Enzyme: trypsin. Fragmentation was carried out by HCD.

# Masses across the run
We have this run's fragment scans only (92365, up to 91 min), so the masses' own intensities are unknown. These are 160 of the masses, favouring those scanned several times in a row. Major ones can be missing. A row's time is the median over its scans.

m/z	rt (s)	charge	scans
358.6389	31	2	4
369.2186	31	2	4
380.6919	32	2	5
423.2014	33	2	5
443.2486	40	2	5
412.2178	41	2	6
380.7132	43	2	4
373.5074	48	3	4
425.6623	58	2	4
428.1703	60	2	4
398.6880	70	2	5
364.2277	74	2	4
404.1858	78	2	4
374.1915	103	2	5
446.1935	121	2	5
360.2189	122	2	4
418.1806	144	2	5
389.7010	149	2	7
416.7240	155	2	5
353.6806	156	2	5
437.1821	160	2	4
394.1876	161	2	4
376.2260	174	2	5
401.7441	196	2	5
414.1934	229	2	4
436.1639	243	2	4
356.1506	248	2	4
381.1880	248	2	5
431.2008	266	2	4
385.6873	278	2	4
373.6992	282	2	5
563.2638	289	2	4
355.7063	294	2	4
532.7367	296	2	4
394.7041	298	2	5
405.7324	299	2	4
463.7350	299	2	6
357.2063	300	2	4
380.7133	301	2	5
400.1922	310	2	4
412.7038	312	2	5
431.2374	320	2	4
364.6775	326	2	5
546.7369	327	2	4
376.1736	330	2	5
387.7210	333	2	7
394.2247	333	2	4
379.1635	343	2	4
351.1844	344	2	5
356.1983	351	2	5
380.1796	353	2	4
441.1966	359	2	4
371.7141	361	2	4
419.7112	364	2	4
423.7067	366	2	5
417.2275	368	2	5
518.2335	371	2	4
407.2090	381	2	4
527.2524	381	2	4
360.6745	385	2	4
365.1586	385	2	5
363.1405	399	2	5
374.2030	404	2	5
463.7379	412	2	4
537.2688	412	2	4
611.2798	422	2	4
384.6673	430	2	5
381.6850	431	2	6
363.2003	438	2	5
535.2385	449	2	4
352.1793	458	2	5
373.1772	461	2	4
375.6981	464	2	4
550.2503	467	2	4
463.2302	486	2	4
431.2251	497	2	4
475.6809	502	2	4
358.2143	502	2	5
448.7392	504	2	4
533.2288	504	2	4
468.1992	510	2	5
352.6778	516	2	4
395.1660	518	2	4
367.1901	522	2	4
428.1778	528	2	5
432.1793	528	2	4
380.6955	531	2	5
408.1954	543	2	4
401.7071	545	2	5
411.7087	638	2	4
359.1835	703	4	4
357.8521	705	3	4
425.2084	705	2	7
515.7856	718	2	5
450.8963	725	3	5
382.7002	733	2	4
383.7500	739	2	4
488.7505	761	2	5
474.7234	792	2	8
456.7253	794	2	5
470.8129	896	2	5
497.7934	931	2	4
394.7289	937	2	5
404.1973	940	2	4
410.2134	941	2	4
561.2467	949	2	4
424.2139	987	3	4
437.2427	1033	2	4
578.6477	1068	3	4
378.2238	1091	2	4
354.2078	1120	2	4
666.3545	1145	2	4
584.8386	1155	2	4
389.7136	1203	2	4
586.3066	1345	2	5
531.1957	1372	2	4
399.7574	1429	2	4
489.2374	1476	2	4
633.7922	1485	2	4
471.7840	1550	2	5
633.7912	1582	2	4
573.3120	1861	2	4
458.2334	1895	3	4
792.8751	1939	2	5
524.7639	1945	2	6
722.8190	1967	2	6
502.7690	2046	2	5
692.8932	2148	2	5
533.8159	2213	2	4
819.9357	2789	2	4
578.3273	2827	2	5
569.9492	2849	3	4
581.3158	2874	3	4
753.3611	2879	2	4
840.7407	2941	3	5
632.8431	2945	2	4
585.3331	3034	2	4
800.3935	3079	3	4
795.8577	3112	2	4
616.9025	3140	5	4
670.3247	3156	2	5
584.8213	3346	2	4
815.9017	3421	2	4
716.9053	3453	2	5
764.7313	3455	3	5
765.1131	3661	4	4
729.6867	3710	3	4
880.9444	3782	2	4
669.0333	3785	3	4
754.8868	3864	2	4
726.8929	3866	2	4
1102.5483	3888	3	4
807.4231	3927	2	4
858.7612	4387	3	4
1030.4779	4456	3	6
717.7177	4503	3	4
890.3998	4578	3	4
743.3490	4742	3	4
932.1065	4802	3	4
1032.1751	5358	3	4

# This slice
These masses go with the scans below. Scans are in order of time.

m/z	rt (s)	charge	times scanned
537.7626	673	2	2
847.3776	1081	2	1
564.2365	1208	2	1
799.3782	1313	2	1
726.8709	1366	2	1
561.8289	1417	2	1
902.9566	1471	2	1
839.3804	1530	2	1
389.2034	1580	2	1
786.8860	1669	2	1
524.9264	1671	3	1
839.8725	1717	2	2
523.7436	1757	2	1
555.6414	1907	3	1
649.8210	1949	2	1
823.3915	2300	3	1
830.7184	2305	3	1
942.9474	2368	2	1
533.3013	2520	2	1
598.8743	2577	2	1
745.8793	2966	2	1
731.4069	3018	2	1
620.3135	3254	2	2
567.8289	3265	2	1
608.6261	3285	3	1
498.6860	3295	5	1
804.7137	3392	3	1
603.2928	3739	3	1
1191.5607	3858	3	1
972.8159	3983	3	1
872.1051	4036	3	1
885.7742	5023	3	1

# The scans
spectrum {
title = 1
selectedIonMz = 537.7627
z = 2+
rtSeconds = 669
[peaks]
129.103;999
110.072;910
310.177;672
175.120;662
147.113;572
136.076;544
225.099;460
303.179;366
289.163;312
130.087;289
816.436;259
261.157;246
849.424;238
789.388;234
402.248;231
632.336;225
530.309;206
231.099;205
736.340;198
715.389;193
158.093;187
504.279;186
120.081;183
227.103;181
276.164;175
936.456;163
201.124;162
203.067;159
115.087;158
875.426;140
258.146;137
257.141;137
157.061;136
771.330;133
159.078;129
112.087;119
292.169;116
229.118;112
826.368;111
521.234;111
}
Ion assignments: 175.120 [y1] | 289.163 [y3] | 402.248 [y4] | 530.309 [y5] | 715.389 [y7] | 816.436 [y8] | 158.093 [y1-NH3] | 257.141 [y5-NH3^2] | 826.368 [b8-NH3] | 231.099 [a2] | 112.087 [R-NH3 immonium]
Putative peptide: EETGQQLGGR
Assignment confidence: 0.98
Close rivals: -

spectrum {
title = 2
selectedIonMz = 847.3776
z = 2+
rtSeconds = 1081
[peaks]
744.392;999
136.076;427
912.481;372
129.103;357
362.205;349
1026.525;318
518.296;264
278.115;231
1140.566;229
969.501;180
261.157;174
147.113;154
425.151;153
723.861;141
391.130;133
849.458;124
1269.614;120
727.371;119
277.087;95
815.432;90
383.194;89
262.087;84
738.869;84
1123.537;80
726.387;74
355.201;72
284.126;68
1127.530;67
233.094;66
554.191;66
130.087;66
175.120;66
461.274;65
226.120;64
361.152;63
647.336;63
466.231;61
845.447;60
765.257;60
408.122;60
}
Ion assignments: 147.113 [y1] | 261.157 [y2] | 362.205 [y3] | 461.274 [y4] | 518.296 [y5] | 647.336 [y6] | 744.392 [y7] | 815.432 [y8] | 912.481 [y9] | 969.501 [y10] | 1026.525 [y11] | 1140.566 [y12] | 1269.614 [y13] | 278.115 [b2] | 425.151 [b3] | 554.191 [b4] | 129.103 [y1-H2O] | 130.087 [y1-NH3] | 726.387 [y7-H2O] | 727.371 [y7-NH3] | 1123.537 [y12-NH3] | 361.152 [b3-CH4SO] | 408.122 [b3-NH3] | 765.257 [b7-NH3] | 226.120 [int(GPA)] | 262.087 [int(NM(+15.99))] | 277.087 [int(M(+15.99)E)] | 284.126 [int(PEG)] | 383.194 [int(PEGV)] | 391.130 [int(NM(+15.99)E)] | 136.076 [Y immonium]
Putative peptide: YNM(+15.99)ENGGPAPEGVTNK
Assignment confidence: 0.99
Close rivals: -

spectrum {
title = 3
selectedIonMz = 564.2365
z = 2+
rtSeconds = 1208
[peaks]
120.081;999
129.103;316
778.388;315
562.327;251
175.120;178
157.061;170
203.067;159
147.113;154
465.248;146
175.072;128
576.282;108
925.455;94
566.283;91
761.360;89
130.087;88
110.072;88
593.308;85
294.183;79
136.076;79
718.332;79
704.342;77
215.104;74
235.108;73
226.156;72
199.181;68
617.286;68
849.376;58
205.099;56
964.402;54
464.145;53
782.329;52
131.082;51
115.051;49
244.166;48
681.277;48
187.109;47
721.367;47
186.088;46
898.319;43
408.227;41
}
Ion assignments: 175.120 [y1] | 681.277 [y5] | 782.329 [y6] | 215.104 [b2] | 617.286 [y5-CH4SO] | 718.332 [y6-CH4SO] | 849.376 [y7-CH4SO] | 964.402 [y8-CH4SO] | 187.109 [a2]
Putative peptide: VDMTNM(+15.99)NMR
Assignment confidence: 0.50
Close rivals: VDMTNMNM(+15.99)R (0.35)
The doubt is over which residue is modified.
Probable co-eluting peptide: SDFGQQGNFK (2+), giving 147.113 [y1] | 203.067 [b2] | 294.183 [y2] | 408.227 [y3] | 465.248 [y4] | 593.308 [y5] | 721.367 [y6] | 778.388 [y7] | 925.455 [y8]

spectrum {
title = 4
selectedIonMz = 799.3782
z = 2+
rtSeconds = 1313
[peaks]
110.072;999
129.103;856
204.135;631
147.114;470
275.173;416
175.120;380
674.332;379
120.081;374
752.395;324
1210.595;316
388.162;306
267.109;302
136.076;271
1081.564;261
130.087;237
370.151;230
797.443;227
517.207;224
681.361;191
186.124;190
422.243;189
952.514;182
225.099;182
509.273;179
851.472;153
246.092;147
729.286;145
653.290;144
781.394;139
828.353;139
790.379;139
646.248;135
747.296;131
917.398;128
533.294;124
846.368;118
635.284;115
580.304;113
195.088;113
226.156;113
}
Ion assignments: 147.114 [y1] | 204.135 [y2] | 275.173 [y3] | 422.243 [y4] | 509.273 [y5] | 580.304 [y6] | 681.361 [y7] | 752.395 [y8] | 851.472 [y9] | 952.514 [y10] | 1081.564 [y11] | 1210.595 [y12] | 674.332 [y13^2] | 388.162 [b3] | 517.207 [b4] | 646.248 [b5] | 747.296 [b6] | 846.368 [b7] | 917.398 [b8] | 129.103 [y1-H2O] | 130.087 [y1-NH3] | 186.124 [y2-H2O] | 370.151 [b3-H2O] | 729.286 [b6-H2O] | 828.353 [b7-H2O] | 653.290 [b12-H2O^2] | 790.379 [p-H2O^2] | 225.099 [int(SH)] | 267.109 [int(HE)] | 110.072 [H immonium] | 120.081 [F immonium] | 136.076 [Y immonium]
Putative peptide: YSHEETVATASFAGK
Assignment confidence: 0.99
Close rivals: -

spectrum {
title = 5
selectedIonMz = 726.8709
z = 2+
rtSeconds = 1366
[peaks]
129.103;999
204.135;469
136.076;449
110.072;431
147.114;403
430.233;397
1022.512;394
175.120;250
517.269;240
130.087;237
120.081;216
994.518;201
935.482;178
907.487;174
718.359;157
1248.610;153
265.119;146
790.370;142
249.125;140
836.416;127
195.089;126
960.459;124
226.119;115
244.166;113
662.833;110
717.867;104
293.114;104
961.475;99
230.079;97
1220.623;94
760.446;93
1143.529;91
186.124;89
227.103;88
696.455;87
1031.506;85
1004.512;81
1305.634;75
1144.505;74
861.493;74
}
Ion assignments: 147.114 [y1] | 244.166 [y2] | 760.446 [y6] | 861.493 [y7] | 790.370 [b7] | 129.103 [y1-H2O] | 130.087 [y1-NH3] | 249.125 [a2] | 717.867 [p-H2O^2] | 718.359 [p-NH3^2] | 120.081 [F immonium] | 136.076 [Y immonium]
Putative peptide: FEDTVTPQYKPK
Assignment confidence: 0.75
Close rivals: something else (0.25)

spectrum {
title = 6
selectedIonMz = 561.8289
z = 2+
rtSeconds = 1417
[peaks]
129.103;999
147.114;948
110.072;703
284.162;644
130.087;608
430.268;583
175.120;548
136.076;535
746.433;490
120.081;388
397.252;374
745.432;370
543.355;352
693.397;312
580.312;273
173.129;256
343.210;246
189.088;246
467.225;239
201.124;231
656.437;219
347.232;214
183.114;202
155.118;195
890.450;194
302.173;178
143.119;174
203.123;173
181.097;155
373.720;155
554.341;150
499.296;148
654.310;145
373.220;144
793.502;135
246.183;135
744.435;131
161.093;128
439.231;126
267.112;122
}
Ion assignments: 147.114 [y1] | 246.183 [y2] | 430.268 [y4] | 543.355 [y5] | 656.437 [y6] | 793.502 [y7] | 397.252 [y7^2] | 201.124 [b2] | 467.225 [b4] | 580.312 [b5] | 693.397 [b6] | 129.103 [y1-H2O] | 130.087 [y1-NH3] | 183.114 [b2-H2O] | 173.129 [a2] | 302.173 [a3] | 439.231 [a4] | 267.112 [int(EH)] | 284.162 [int(PSV)] | 110.072 [H immonium]
Putative peptide: VTEHILPSVK
Assignment confidence: 0.99
Close rivals: -

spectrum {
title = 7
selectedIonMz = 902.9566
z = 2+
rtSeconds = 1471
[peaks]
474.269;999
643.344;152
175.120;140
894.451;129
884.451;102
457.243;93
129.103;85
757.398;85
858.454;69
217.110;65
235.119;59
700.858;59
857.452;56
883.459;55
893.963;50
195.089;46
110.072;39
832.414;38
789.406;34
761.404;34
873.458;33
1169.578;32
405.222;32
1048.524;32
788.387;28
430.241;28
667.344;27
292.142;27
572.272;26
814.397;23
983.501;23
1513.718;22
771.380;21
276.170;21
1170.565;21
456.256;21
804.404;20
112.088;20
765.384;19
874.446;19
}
Ion assignments: 175.120 [y1] | 757.398 [y9] | 643.344 [y13^2] | 700.858 [y14^2] | 765.384 [y15^2] | 276.170 [b2] | 1048.524 [b8] | 983.501 [y11-NH3] | 1169.578 [y12-NH3] | 893.963 [p-H2O^2] | 894.451 [p-NH3^2] | 112.088 [R-NH3 immonium]
Putative peptide: FKEDVWSRPGGGGGISR
Assignment confidence: 0.90
Close rivals: -

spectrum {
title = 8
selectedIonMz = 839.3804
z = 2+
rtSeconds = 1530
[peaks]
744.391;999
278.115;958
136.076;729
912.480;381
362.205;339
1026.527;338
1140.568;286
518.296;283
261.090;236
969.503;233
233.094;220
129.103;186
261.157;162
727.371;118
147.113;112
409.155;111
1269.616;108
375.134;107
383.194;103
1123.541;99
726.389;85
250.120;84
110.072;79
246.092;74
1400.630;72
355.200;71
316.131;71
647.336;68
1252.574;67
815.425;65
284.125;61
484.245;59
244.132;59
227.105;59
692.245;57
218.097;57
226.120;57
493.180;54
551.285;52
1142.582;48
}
Relative to scan 2, the neutral mass is about 15.99 Da lighter. Shared peaks include that scan's y6, y7, y8, y9, y10, y11, y12 and y13. Shifted by that mass: scan 2's b3 to 409.155.
Ion assignments: 147.113 [y1] | 261.157 [y2] | 362.205 [y3] | 518.296 [y5] | 647.336 [y6] | 744.391 [y7] | 815.425 [y8] | 912.480 [y9] | 969.503 [y10] | 1026.527 [y11] | 1140.568 [y12] | 1269.616 [y13] | 278.115 [b2] | 409.155 [b3] | 129.103 [y1-H2O] | 244.132 [y2-NH3] | 727.371 [y7-NH3] | 1123.541 [y12-NH3] | 1252.574 [y13-NH3] | 261.090 [b2-NH3] | 250.120 [a2] | 218.097 [int(NM-CO)] | 226.120 [int(GPA)] | 227.105 [int(PE)] | 246.092 [int(NM)] | 284.125 [int(PEG)] | 375.134 [int(NME)] | 383.194 [int(PEGV)] | 484.245 [int(PEGVT)] | 551.285 [int(PAPEGV)] | 136.076 [Y immonium]
Putative peptide: YNMENGGPAPEGVTNK
Assignment confidence: 0.99
Close rivals: -

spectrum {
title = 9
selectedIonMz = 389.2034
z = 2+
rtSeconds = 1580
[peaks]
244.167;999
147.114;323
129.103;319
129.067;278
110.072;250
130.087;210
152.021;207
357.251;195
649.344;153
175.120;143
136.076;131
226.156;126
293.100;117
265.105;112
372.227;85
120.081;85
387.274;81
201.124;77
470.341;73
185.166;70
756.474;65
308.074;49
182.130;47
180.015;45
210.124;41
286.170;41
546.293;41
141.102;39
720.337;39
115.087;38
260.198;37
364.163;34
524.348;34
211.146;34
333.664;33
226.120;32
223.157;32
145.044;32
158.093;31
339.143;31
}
Ion assignments: none made
Putative peptide: no peptide assigned

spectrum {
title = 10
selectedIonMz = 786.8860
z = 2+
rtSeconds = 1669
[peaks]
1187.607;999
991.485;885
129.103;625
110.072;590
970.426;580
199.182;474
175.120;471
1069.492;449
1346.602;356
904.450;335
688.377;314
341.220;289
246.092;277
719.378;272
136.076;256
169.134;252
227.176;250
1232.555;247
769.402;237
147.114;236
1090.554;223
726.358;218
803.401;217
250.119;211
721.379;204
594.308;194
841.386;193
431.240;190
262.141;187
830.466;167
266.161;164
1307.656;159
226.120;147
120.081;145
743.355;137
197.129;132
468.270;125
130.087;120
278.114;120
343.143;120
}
Ion assignments: 175.120 [y1] | 468.270 [y4] | 726.358 [y6] | 841.386 [y7] | 970.426 [y8] | 1069.492 [y9] | 1232.555 [y10] | 1346.602 [y11] | 227.176 [b2] | 341.220 [b3] | 199.182 [a2] | 110.072 [H immonium] | 136.076 [Y immonium]
Putative peptide: IINYVEDEEHGVR
Assignment confidence: 0.99
Close rivals: -

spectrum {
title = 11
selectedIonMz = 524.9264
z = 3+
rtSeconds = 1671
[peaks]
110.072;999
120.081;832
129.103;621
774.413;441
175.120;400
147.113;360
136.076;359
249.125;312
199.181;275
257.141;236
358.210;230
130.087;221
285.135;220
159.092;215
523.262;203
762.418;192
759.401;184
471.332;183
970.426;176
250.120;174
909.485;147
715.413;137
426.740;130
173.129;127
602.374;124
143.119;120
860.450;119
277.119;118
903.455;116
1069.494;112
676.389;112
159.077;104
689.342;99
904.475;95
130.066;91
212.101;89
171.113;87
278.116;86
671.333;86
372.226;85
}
Same neutral mass as scan 10, in a different charge state and at about the same time. Recurring here: scan 10's y1, y8 and y9.
Ion assignments: 175.120 [y1] | 970.426 [y8] | 1069.494 [y9] | 199.181 [a2] | 110.072 [H immonium] | 136.076 [Y immonium]
Putative peptide: IINYVEDEEHGVR
Assignment confidence: 0.90
Close rivals: -
Probable co-eluting peptide: HFGLFSPNK (2+), giving 147.113 [y1] | 285.135 [b2] | 358.210 [y3] | 689.342 [b6] | 762.418 [y7] | 909.485 [y8]

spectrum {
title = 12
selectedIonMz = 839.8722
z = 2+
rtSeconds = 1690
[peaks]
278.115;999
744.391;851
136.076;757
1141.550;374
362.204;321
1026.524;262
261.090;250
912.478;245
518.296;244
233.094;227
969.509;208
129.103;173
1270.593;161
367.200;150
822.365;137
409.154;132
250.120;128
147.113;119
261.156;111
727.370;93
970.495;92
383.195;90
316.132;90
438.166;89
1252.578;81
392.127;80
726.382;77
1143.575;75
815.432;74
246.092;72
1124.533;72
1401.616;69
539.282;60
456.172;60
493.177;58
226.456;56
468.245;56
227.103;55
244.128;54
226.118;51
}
Compared with scan 8, this peptide measures about 0.98 Da heavier. Shared peaks include that scan's y2, y3, y5, y7, y8, y9, y10 and y11. Shifted by that mass: that scan's y12 to 1141.550, y13 to 1270.593.
Ion assignments: 147.113 [y1] | 261.156 [y2] | 362.204 [y3] | 518.296 [y5] | 744.391 [y7] | 815.432 [y8] | 912.478 [y9] | 969.509 [y10] | 1026.524 [y11] | 1141.550 [y12] | 1270.593 [y13] | 278.115 [b2] | 409.154 [b3] | 129.103 [y1-H2O] | 244.128 [y2-NH3] | 726.382 [y7-H2O] | 727.370 [y7-NH3] | 1124.533 [y12-NH3] | 1252.578 [y13-H2O] | 261.090 [b2-NH3] | 392.127 [b3-NH3] | 250.120 [a2] | 226.118 [int(GPA)] | 227.103 [int(PE)] | 246.092 [int(NM)] | 383.195 [int(PEGV)] | 136.076 [Y immonium]
Putative peptide: YNMEN(+0.98)GGPAPEGVTNK
Assignment confidence: 0.99
Close rivals: -

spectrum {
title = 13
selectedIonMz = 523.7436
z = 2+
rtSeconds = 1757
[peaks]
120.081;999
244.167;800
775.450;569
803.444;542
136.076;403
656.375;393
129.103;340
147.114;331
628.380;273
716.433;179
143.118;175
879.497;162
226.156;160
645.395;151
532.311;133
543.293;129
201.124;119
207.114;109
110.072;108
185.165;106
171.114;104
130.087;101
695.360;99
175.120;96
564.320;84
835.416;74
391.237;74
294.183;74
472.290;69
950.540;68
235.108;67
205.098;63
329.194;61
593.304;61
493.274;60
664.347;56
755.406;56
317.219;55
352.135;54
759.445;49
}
Ion assignments: 147.114 [y1] | 294.183 [y2] | 493.274 [y4] | 564.320 [y5] | 695.360 [y6] | 205.098 [b2] | 352.135 [b3] | 129.103 [y1-H2O] | 130.087 [y1-NH3] | 835.416 [y8-CH4SO] | 120.081 [F immonium]
Putative peptide: FGM(+15.99)MAAQFK
Assignment confidence: 0.99
Close rivals: -

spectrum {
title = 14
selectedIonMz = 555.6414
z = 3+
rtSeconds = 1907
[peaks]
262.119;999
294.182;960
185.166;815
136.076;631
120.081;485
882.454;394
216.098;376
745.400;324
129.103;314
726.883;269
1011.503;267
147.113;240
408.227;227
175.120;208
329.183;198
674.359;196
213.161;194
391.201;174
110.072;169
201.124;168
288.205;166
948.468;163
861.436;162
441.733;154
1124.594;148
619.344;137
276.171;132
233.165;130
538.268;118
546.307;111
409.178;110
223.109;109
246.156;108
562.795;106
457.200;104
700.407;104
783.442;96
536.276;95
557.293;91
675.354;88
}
Ion assignments: 175.120 [y1] | 246.156 [y2] | 546.307 [y5] | 674.359 [y6] | 745.400 [y7] | 882.454 [y8] | 441.733 [y8^2] | 1011.503 [y9] | 1124.594 [y10] | 562.795 [y10^2] | 619.344 [y11^2] | 726.883 [y13^2] | 213.161 [b2] | 185.166 [a2] | 329.183 [int(SQL)] | 110.072 [H immonium]
Putative peptide: LVSQLLEHAQTQAAR
Assignment confidence: 0.99
Close rivals: -

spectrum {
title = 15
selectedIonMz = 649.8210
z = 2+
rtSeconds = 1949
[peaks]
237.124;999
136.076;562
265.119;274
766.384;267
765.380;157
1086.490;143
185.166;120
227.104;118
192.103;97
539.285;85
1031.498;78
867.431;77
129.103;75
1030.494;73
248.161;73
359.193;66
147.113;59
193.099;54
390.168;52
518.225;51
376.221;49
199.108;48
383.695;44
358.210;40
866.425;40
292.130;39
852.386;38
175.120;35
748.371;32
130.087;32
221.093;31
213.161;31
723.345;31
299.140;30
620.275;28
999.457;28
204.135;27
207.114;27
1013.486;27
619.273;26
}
Ion assignments: 175.120 [y1] | 723.345 [y5] | 852.386 [y6] | 999.457 [y7] | 1086.490 [y8] | 213.161 [b2] | 185.166 [a2] | 136.076 [Y immonium]
Putative peptide: VISFEQQYER
Assignment confidence: 0.99
Close rivals: -

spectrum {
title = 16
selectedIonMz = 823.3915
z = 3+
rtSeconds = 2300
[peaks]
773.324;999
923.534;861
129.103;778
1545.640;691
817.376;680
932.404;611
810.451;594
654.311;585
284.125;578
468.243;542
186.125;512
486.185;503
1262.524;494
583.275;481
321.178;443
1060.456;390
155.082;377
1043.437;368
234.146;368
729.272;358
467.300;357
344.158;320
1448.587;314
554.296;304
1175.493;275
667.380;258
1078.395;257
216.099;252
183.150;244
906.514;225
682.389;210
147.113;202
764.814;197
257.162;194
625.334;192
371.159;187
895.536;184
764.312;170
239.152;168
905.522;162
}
Ion assignments: 147.113 [y1] | 234.146 [y2] | 321.178 [y3] | 468.243 [y4] | 583.275 [y5] | 654.311 [y6] | 817.376 [y7] | 932.404 [y8] | 1060.456 [y9] | 1175.493 [y10] | 1262.524 [y11] | 1448.587 [y13] | 1545.640 [y14] | 773.324 [y14^2] | 186.125 [b2] | 257.162 [b3] | 467.300 [b5] | 682.389 [b7] | 810.451 [b8] | 923.534 [b9] | 129.103 [y1-H2O] | 1043.437 [y9-NH3] | 764.312 [y14-H2O^2] | 764.814 [y14-NH3^2] | 239.152 [b3-H2O] | 905.522 [b9-H2O] | 906.514 [b9-NH3] | 895.536 [a9] | 155.082 [int(PG)] | 216.099 [int(SQ)] | 284.125 [int(PGE)] | 344.158 [int(SQQ)] | 371.159 [int(PGES)] | 486.185 [int(PGESD)] | 554.296 [int(PISQQ)] | 667.380 [int(PISQQL)]
Putative peptide: GKAPISQQLPGESDQDYADFSSK
Assignment confidence: 0.99
Close rivals: -

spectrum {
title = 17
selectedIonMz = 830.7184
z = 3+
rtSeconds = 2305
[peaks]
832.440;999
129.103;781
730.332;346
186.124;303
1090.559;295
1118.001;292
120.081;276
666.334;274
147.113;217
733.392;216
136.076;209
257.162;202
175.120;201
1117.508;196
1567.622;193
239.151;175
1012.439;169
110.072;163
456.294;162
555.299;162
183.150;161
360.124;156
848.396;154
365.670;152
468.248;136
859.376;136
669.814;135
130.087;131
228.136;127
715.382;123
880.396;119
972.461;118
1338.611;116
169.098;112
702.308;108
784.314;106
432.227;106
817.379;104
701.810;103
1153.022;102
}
Ion assignments: 147.113 [y1] | 468.248 [y4] | 817.379 [y7] | 1567.622 [y14] | 784.314 [y14^2] | 1012.439 [y18^2] | 1117.508 [y20^2] | 1153.022 [y21^2] | 186.124 [b2] | 257.162 [b3] | 129.103 [y1-H2O] | 130.087 [y1-NH3] | 169.098 [b2-NH3] | 239.151 [b3-H2O] | 120.081 [F immonium] | 136.076 [Y immonium] | 1118.001 [y20^2+i]
Putative peptide: GKAPISQQLPGESDQDYADFSSK plus a sodium ion in place of a proton (+21.982 Da), site not determined
Assignment confidence: 0.40
Close rivals: something else (0.60)

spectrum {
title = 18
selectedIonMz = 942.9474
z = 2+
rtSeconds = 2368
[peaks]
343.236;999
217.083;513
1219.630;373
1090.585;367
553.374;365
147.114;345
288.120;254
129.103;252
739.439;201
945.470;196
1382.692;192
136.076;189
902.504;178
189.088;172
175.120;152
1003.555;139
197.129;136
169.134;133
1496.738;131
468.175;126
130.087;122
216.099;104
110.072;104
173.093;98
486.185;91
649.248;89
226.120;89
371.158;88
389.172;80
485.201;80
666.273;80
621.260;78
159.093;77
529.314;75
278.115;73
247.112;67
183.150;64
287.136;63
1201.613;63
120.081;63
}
Ion assignments: 147.114 [y1] | 343.236 [y3] | 553.374 [y5] | 739.439 [y7] | 902.504 [y8] | 1003.555 [y9] | 1090.585 [y10] | 1219.630 [y11] | 1382.692 [y12] | 1496.738 [y13] | 217.083 [b2] | 288.120 [b3] | 389.172 [b4] | 666.273 [b6] | 129.103 [y1-H2O] | 130.087 [y1-NH3] | 1201.613 [y11-H2O] | 371.158 [b4-H2O] | 485.201 [b5-H2O] | 486.185 [b5-NH3] | 649.248 [b6-NH3] | 189.088 [a2] | 169.134 [int(PV-CO)] | 173.093 [int(AT)] | 197.129 [int(PV)] | 216.099 [int(TN)] | 278.115 [int(NY)] | 287.136 [int(ATN)] | 136.076 [Y immonium]
Putative peptide: SEATNYESTYGEPIPVK
Assignment confidence: 0.99
Close rivals: -

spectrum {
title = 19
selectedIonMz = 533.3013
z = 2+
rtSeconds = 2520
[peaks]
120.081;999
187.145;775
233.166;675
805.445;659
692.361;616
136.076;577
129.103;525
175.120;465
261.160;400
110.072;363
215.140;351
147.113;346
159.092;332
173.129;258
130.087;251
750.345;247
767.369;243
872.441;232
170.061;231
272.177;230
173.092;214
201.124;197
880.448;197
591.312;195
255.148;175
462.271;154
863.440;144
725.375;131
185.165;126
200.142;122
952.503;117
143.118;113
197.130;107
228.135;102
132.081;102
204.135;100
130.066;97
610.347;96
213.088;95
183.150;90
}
Ion assignments: 175.120 [y1] | 462.271 [y4] | 591.312 [y5] | 692.361 [y6] | 805.445 [y7] | 261.160 [b2] | 233.166 [a2] | 120.081 [F immonium]
Putative peptide: LFITESISR
Assignment confidence: 0.99
Close rivals: -

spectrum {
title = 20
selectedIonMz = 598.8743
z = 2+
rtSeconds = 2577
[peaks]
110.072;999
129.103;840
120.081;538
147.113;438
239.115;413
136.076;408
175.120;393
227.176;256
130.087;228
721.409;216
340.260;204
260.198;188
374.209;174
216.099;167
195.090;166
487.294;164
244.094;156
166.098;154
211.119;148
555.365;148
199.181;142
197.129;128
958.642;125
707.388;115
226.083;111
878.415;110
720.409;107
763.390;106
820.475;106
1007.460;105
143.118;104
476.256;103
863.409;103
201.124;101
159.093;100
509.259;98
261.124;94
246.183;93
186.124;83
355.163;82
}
Ion assignments: 147.113 [y1] | 246.183 [y2] | 958.642 [y8] | 239.115 [b2] | 129.103 [y1-H2O] | 130.087 [y1-NH3] | 707.388 [b6-H2O] | 820.475 [b7-H2O] | 211.119 [a2] | 340.260 [int(III)] | 374.209 [int(PYI)] | 487.294 [int(PYII)] | 110.072 [H immonium] | 136.076 [Y immonium]
Putative peptide: HTPYIIILVK
Assignment confidence: 0.90
Close rivals: -

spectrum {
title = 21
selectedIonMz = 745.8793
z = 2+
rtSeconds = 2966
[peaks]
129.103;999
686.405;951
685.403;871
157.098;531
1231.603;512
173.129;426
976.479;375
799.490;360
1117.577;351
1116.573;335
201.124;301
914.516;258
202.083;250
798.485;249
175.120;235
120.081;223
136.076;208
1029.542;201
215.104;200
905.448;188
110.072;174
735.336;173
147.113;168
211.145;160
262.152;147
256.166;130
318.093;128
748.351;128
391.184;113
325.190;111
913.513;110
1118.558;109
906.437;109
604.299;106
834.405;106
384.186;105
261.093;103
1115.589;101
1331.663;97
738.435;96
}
Ion assignments: 147.113 [y1] | 391.184 [y3] | 604.299 [y5] | 735.336 [y6] | 834.405 [y7] | 905.448 [y8] | 976.479 [y9] | 201.124 [b2] | 129.103 [y1-H2O] | 384.186 [b4-H2O] | 173.129 [a2]
Putative peptide: SLSNIAAVMNVDEK
Assignment confidence: 0.99
Close rivals: -

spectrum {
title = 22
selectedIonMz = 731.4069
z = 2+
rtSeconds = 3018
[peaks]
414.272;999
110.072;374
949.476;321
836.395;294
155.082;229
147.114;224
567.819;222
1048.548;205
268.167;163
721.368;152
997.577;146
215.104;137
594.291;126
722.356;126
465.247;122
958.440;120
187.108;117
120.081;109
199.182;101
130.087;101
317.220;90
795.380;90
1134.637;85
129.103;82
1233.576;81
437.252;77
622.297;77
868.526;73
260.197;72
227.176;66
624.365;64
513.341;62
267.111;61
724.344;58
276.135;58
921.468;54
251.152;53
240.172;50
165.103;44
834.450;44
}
Ion assignments: 147.114 [y1] | 260.197 [y2] | 317.220 [y3] | 414.272 [y4] | 513.341 [y5] | 868.526 [y8] | 997.577 [y9] | 1134.637 [y10] | 567.819 [y10^2] | 624.365 [y11^2] | 215.104 [b2] | 465.247 [b4] | 594.291 [b5] | 722.356 [b6] | 836.395 [b7] | 949.476 [b8] | 1048.548 [b9] | 129.103 [y1-H2O] | 130.087 [y1-NH3] | 187.108 [a2] | 437.252 [a4] | 155.082 [int(PG)] | 251.152 [int(LH)] | 267.111 [int(HE)] | 268.167 [int(PGI)] | 110.072 [H immonium]
Putative peptide: DVLHEQNIVPGIK
Assignment confidence: 0.99
Close rivals: -

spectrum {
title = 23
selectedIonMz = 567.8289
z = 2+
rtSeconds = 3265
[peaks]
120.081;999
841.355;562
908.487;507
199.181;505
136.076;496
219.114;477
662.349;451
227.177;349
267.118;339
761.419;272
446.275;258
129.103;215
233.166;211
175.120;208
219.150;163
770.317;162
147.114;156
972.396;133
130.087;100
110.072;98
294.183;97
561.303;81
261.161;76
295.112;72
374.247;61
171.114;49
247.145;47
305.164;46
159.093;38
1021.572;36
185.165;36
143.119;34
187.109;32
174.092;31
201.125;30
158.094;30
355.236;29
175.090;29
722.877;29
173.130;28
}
Ion assignments: 175.120 [y1] | 446.275 [y4] | 561.303 [y5] | 662.349 [y6] | 761.419 [y7] | 908.487 [y8] | 1021.572 [y9] | 227.177 [b2] | 374.247 [b3] | 158.094 [y1-NH3] | 199.181 [a2] | 173.130 [int(VT-CO)] | 201.125 [int(VT)] | 219.150 [int(FV-CO)] | 233.166 [int(LF-CO)] | 247.145 [int(FV)] | 261.161 [int(LF)] | 120.081 [F immonium]
Putative peptide: LLFVTDGTLR
Assignment confidence: 0.99
Close rivals: -

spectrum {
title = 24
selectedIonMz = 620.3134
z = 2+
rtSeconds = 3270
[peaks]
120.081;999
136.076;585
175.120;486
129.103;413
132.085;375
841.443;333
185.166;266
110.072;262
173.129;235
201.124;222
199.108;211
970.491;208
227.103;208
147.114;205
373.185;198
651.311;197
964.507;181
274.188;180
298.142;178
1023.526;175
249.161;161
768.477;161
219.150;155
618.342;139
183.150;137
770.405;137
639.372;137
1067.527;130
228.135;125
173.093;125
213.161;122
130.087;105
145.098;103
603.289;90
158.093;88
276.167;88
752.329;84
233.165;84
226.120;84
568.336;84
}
Ion assignments: 175.120 [y1] | 274.188 [y2] | 639.372 [y5] | 770.405 [y6] | 841.443 [y7] | 970.491 [y8] | 1067.527 [y9] | 173.093 [b2] | 158.093 [y1-NH3] | 145.098 [a2] | 298.142 [int(PEA)] | 120.081 [F immonium]
Putative peptide: ATPEAMAFFVR
Assignment confidence: 0.99
Close rivals: -

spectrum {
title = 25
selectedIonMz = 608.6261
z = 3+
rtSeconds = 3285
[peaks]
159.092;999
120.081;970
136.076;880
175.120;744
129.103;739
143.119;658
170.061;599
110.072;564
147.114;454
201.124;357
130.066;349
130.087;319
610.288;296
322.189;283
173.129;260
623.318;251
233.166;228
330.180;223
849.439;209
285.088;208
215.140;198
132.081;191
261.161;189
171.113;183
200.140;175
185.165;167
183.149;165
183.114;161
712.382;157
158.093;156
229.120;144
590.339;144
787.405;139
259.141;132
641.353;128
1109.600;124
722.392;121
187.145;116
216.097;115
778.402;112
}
Ion assignments: 147.114 [y1] | 129.103 [y1-H2O] | 130.087 [y1-NH3] | 136.076 [Y immonium] | 159.092 [W immonium]
Putative peptide: WDINEIDRLPDYM(+15.99)K
Assignment confidence: 0.60
Close rivals: something else (0.40)

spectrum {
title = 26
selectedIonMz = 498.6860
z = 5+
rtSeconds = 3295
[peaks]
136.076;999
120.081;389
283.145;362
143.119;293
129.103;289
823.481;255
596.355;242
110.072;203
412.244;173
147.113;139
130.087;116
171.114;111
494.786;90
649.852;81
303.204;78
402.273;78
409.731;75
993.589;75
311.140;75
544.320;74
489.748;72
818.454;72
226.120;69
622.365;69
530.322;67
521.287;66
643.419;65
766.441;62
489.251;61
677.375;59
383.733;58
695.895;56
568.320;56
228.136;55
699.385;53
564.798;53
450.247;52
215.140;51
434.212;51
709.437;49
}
Ion assignments: 147.113 [y1] | 303.204 [y3] | 402.273 [y4] | 596.355 [y6] | 709.437 [y7] | 383.733 [y8^2] | 823.481 [y9] | 412.244 [y9^2] | 993.589 [y11] | 311.140 [b2] | 564.798 [b10^2] | 649.852 [b12^2] | 699.385 [b13^2] | 129.103 [y1-H2O] | 130.087 [y1-NH3] | 283.145 [a2] | 143.119 [int(GL-CO)] | 171.114 [int(GL)] | 228.136 [int(GLG)] | 110.072 [H immonium] | 120.081 [F immonium] | 136.076 [Y immonium]
Putative peptide: YFGLDKPGLHIGVVGLGGLGHVGVK
Assignment confidence: 0.99
Close rivals: -

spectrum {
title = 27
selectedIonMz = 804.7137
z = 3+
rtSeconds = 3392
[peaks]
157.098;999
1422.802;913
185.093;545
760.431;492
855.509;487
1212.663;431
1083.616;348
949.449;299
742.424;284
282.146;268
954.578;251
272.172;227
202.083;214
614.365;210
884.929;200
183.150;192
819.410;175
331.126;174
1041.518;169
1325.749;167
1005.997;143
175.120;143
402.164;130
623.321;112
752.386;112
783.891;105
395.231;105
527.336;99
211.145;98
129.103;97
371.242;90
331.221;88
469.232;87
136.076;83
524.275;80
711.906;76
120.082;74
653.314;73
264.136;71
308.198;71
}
Ion assignments: 175.120 [y1] | 331.221 [y2] | 623.321 [y10^2] | 783.891 [y13^2] | 819.410 [y14^2] | 884.929 [y15^2] | 949.449 [y16^2] | 1005.997 [y17^2] | 1041.518 [y18^2] | 202.083 [b2] | 331.126 [b3] | 402.164 [b4] | 120.082 [F immonium] | 136.076 [Y immonium]
Putative peptide: NSEAIEMASYAPLFVNDNDRR
Assignment confidence: 0.99
Close rivals: -

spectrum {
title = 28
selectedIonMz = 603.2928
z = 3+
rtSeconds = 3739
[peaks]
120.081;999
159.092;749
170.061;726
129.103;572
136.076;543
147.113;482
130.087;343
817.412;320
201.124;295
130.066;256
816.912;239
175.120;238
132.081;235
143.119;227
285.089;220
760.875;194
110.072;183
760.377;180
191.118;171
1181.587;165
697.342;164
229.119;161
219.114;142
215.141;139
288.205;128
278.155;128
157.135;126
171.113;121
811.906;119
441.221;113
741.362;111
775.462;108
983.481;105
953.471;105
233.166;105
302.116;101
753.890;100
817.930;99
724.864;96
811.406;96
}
Ion assignments: 147.113 [y1] | 278.155 [y2] | 441.221 [y3] | 697.342 [y11^2] | 753.890 [y12^2] | 811.406 [y13^2] | 302.116 [b2] | 129.103 [y1-H2O] | 130.087 [y1-NH3] | 136.076 [Y immonium] | 159.092 [W immonium] | 811.906 [y13^2+i]
Putative peptide: WDINEIDRLPDYMK
Assignment confidence: 0.90
Close rivals: -

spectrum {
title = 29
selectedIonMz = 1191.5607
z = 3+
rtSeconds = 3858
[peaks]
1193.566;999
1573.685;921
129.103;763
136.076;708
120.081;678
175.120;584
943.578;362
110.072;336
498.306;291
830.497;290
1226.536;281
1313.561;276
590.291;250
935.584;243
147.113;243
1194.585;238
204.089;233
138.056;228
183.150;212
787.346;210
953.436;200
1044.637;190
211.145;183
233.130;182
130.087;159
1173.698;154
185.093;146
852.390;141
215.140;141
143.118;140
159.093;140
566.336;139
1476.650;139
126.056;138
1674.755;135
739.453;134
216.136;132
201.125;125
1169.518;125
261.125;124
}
Ion assignments: 175.120 [y1] | 590.291 [y5] | 852.390 [y7] | 953.436 [y8] | 1169.518 [y10] | 1226.536 [y11] | 1313.561 [y12] | 1476.650 [y13] | 1573.685 [y14] | 787.346 [y14^2] | 1674.755 [y15] | 216.136 [b2] | 183.150 [int(PL-CO)] | 211.145 [int(PL)] | 233.130 [int(PY-CO)] | 261.125 [int(PY)] | 566.336 [int(PLQQV)] | 120.081 [F immonium] | 136.076 [Y immonium]
Putative peptide: SKPLQQVVLDYDYTFTTPYSGSETFDTNAER
Assignment confidence: 0.90
Close rivals: -

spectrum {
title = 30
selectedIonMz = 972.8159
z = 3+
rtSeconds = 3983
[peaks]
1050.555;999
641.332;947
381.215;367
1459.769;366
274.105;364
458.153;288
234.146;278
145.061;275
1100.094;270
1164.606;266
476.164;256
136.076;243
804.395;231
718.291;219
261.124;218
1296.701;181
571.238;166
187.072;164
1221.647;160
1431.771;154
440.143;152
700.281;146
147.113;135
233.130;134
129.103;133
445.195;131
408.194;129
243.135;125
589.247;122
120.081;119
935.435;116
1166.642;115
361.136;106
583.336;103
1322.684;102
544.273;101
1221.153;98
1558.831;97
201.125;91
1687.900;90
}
Ion assignments: 147.113 [y1] | 234.146 [y2] | 381.215 [y3] | 544.273 [y4] | 641.332 [y5] | 804.395 [y6] | 935.435 [y7] | 1050.555 [y18^2] | 1100.094 [y19^2] | 1164.606 [y20^2] | 1221.153 [y21^2] | 145.061 [b2] | 274.105 [b3] | 361.136 [b4] | 476.164 [b5] | 589.247 [b6] | 718.291 [b7] | 129.103 [y1-H2O] | 458.153 [b5-H2O] | 571.238 [b6-H2O] | 700.281 [b7-H2O] | 187.072 [int(GE)] | 201.125 [int(TV)] | 233.130 [int(YP-CO)] | 243.135 [int(LE)] | 261.124 [int(YP)] | 408.194 [int(PYF)] | 445.195 [int(ESDL)] | 120.081 [F immonium] | 136.076 [Y immonium] | 1221.647 [y21^2+i]
Putative peptide: SGESDLEVPIAIRPTSETVMYPYFSK
Assignment confidence: 0.99
Close rivals: -

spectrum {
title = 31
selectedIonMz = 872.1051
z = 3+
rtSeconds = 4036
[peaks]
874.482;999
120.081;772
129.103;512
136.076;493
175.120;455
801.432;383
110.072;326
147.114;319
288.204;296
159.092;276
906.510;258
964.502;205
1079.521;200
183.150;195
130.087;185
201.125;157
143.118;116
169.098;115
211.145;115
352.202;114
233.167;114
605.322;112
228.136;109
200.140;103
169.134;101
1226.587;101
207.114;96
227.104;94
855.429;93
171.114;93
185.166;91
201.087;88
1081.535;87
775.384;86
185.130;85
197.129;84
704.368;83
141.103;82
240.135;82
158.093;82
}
Ion assignments: 175.120 [y1] | 288.204 [y2] | 704.368 [y6] | 801.432 [y7] | 964.502 [y8] | 1079.521 [y9] | 1226.587 [y10] | 352.202 [b3] | 906.510 [b8] | 158.093 [y1-NH3] | 197.129 [b2-H2O] | 141.103 [int(PA-CO)] | 143.118 [int(VA-CO)] | 169.098 [int(PA)] | 171.114 [int(VA)] | 200.140 [int(NL-CO)] | 201.087 [int(AE)] | 228.136 [int(NL)] | 240.135 [int(PAA)] | 110.072 [H immonium] | 120.081 [F immonium] | 136.076 [Y immonium]
Putative peptide: TIHIVNLDPAAENFDYPVAMDIR
Assignment confidence: 0.90
Close rivals: -

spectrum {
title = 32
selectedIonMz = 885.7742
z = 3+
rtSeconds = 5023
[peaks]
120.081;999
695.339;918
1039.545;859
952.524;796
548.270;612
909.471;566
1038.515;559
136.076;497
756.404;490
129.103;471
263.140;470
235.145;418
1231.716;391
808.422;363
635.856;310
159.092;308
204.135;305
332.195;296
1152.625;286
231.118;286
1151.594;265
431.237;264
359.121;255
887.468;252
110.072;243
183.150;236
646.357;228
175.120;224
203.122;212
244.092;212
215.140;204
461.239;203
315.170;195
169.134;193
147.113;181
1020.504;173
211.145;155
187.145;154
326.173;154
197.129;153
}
Ion assignments: 147.113 [y1] | 204.135 [y2] | 332.195 [y3] | 461.239 [y4] | 548.270 [y5] | 695.339 [y6] | 808.422 [y7] | 909.471 [y8] | 1038.515 [y9] | 1151.594 [y10] | 263.140 [b2] | 646.357 [b6] | 129.103 [y1-H2O] | 315.170 [y3-NH3] | 1020.504 [y9-H2O] | 235.145 [a2] | 187.145 [int(TL-CO)] | 197.129 [int(TL-H2O)] | 215.140 [int(TL)] | 244.092 [int(DQ)] | 359.121 [int(DQD)] | 120.081 [F immonium] | 136.076 [Y immonium] | 159.092 [W immonium]
Putative peptide: VYVGNLAW(+15.99)GVDQDALETLFSEQGK
Assignment confidence: 0.35
Close rivals: something else (0.65)

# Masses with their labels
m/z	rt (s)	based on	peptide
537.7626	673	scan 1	EETGQQLGGR
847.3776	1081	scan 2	YNM(+15.99)ENGGPAPEGVTNK
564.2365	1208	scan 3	VDMTNM(+15.99)NMR (site uncertain)
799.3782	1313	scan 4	YSHEETVATASFAGK
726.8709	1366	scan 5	FEDTVTPQYKPK (uncertain)
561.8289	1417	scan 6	VTEHILPSVK
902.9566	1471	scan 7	FKEDVWSRPGGGGGISR
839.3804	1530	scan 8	YNMENGGPAPEGVTNK
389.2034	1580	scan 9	no label
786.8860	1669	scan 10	IINYVEDEEHGVR
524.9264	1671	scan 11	IINYVEDEEHGVR
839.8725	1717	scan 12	YNMEN(+0.98)GGPAPEGVTNK
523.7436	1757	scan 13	FGM(+15.99)MAAQFK
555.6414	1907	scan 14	LVSQLLEHAQTQAAR
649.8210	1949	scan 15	VISFEQQYER
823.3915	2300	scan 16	GKAPISQQLPGESDQDYADFSSK
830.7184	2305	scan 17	GKAPISQQLPGESDQDYADFSSK, carrying a sodium ion in place of a proton (+21.982 Da) at an undetermined site (only a guess)
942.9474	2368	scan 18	SEATNYESTYGEPIPVK
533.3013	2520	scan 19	LFITESISR
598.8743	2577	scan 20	HTPYIIILVK
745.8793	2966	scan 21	SLSNIAAVMNVDEK
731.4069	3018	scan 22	DVLHEQNIVPGIK
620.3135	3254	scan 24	ATPEAMAFFVR
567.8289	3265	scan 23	LLFVTDGTLR
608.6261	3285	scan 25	WDINEIDRLPDYM(+15.99)K (uncertain)
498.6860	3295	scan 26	YFGLDKPGLHIGVVGLGGLGHVGVK
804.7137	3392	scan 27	NSEAIEMASYAPLFVNDNDRR
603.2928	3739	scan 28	WDINEIDRLPDYMK
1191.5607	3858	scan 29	SKPLQQVVLDYDYTFTTPYSGSETFDTNAER
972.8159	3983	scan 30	SGESDLEVPIAIRPTSETVMYPYFSK
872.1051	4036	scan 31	TIHIVNLDPAAENFDYPVAMDIR
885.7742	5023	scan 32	VYVGNLAW(+15.99)GVDQDALETLFSEQGK (only a guess)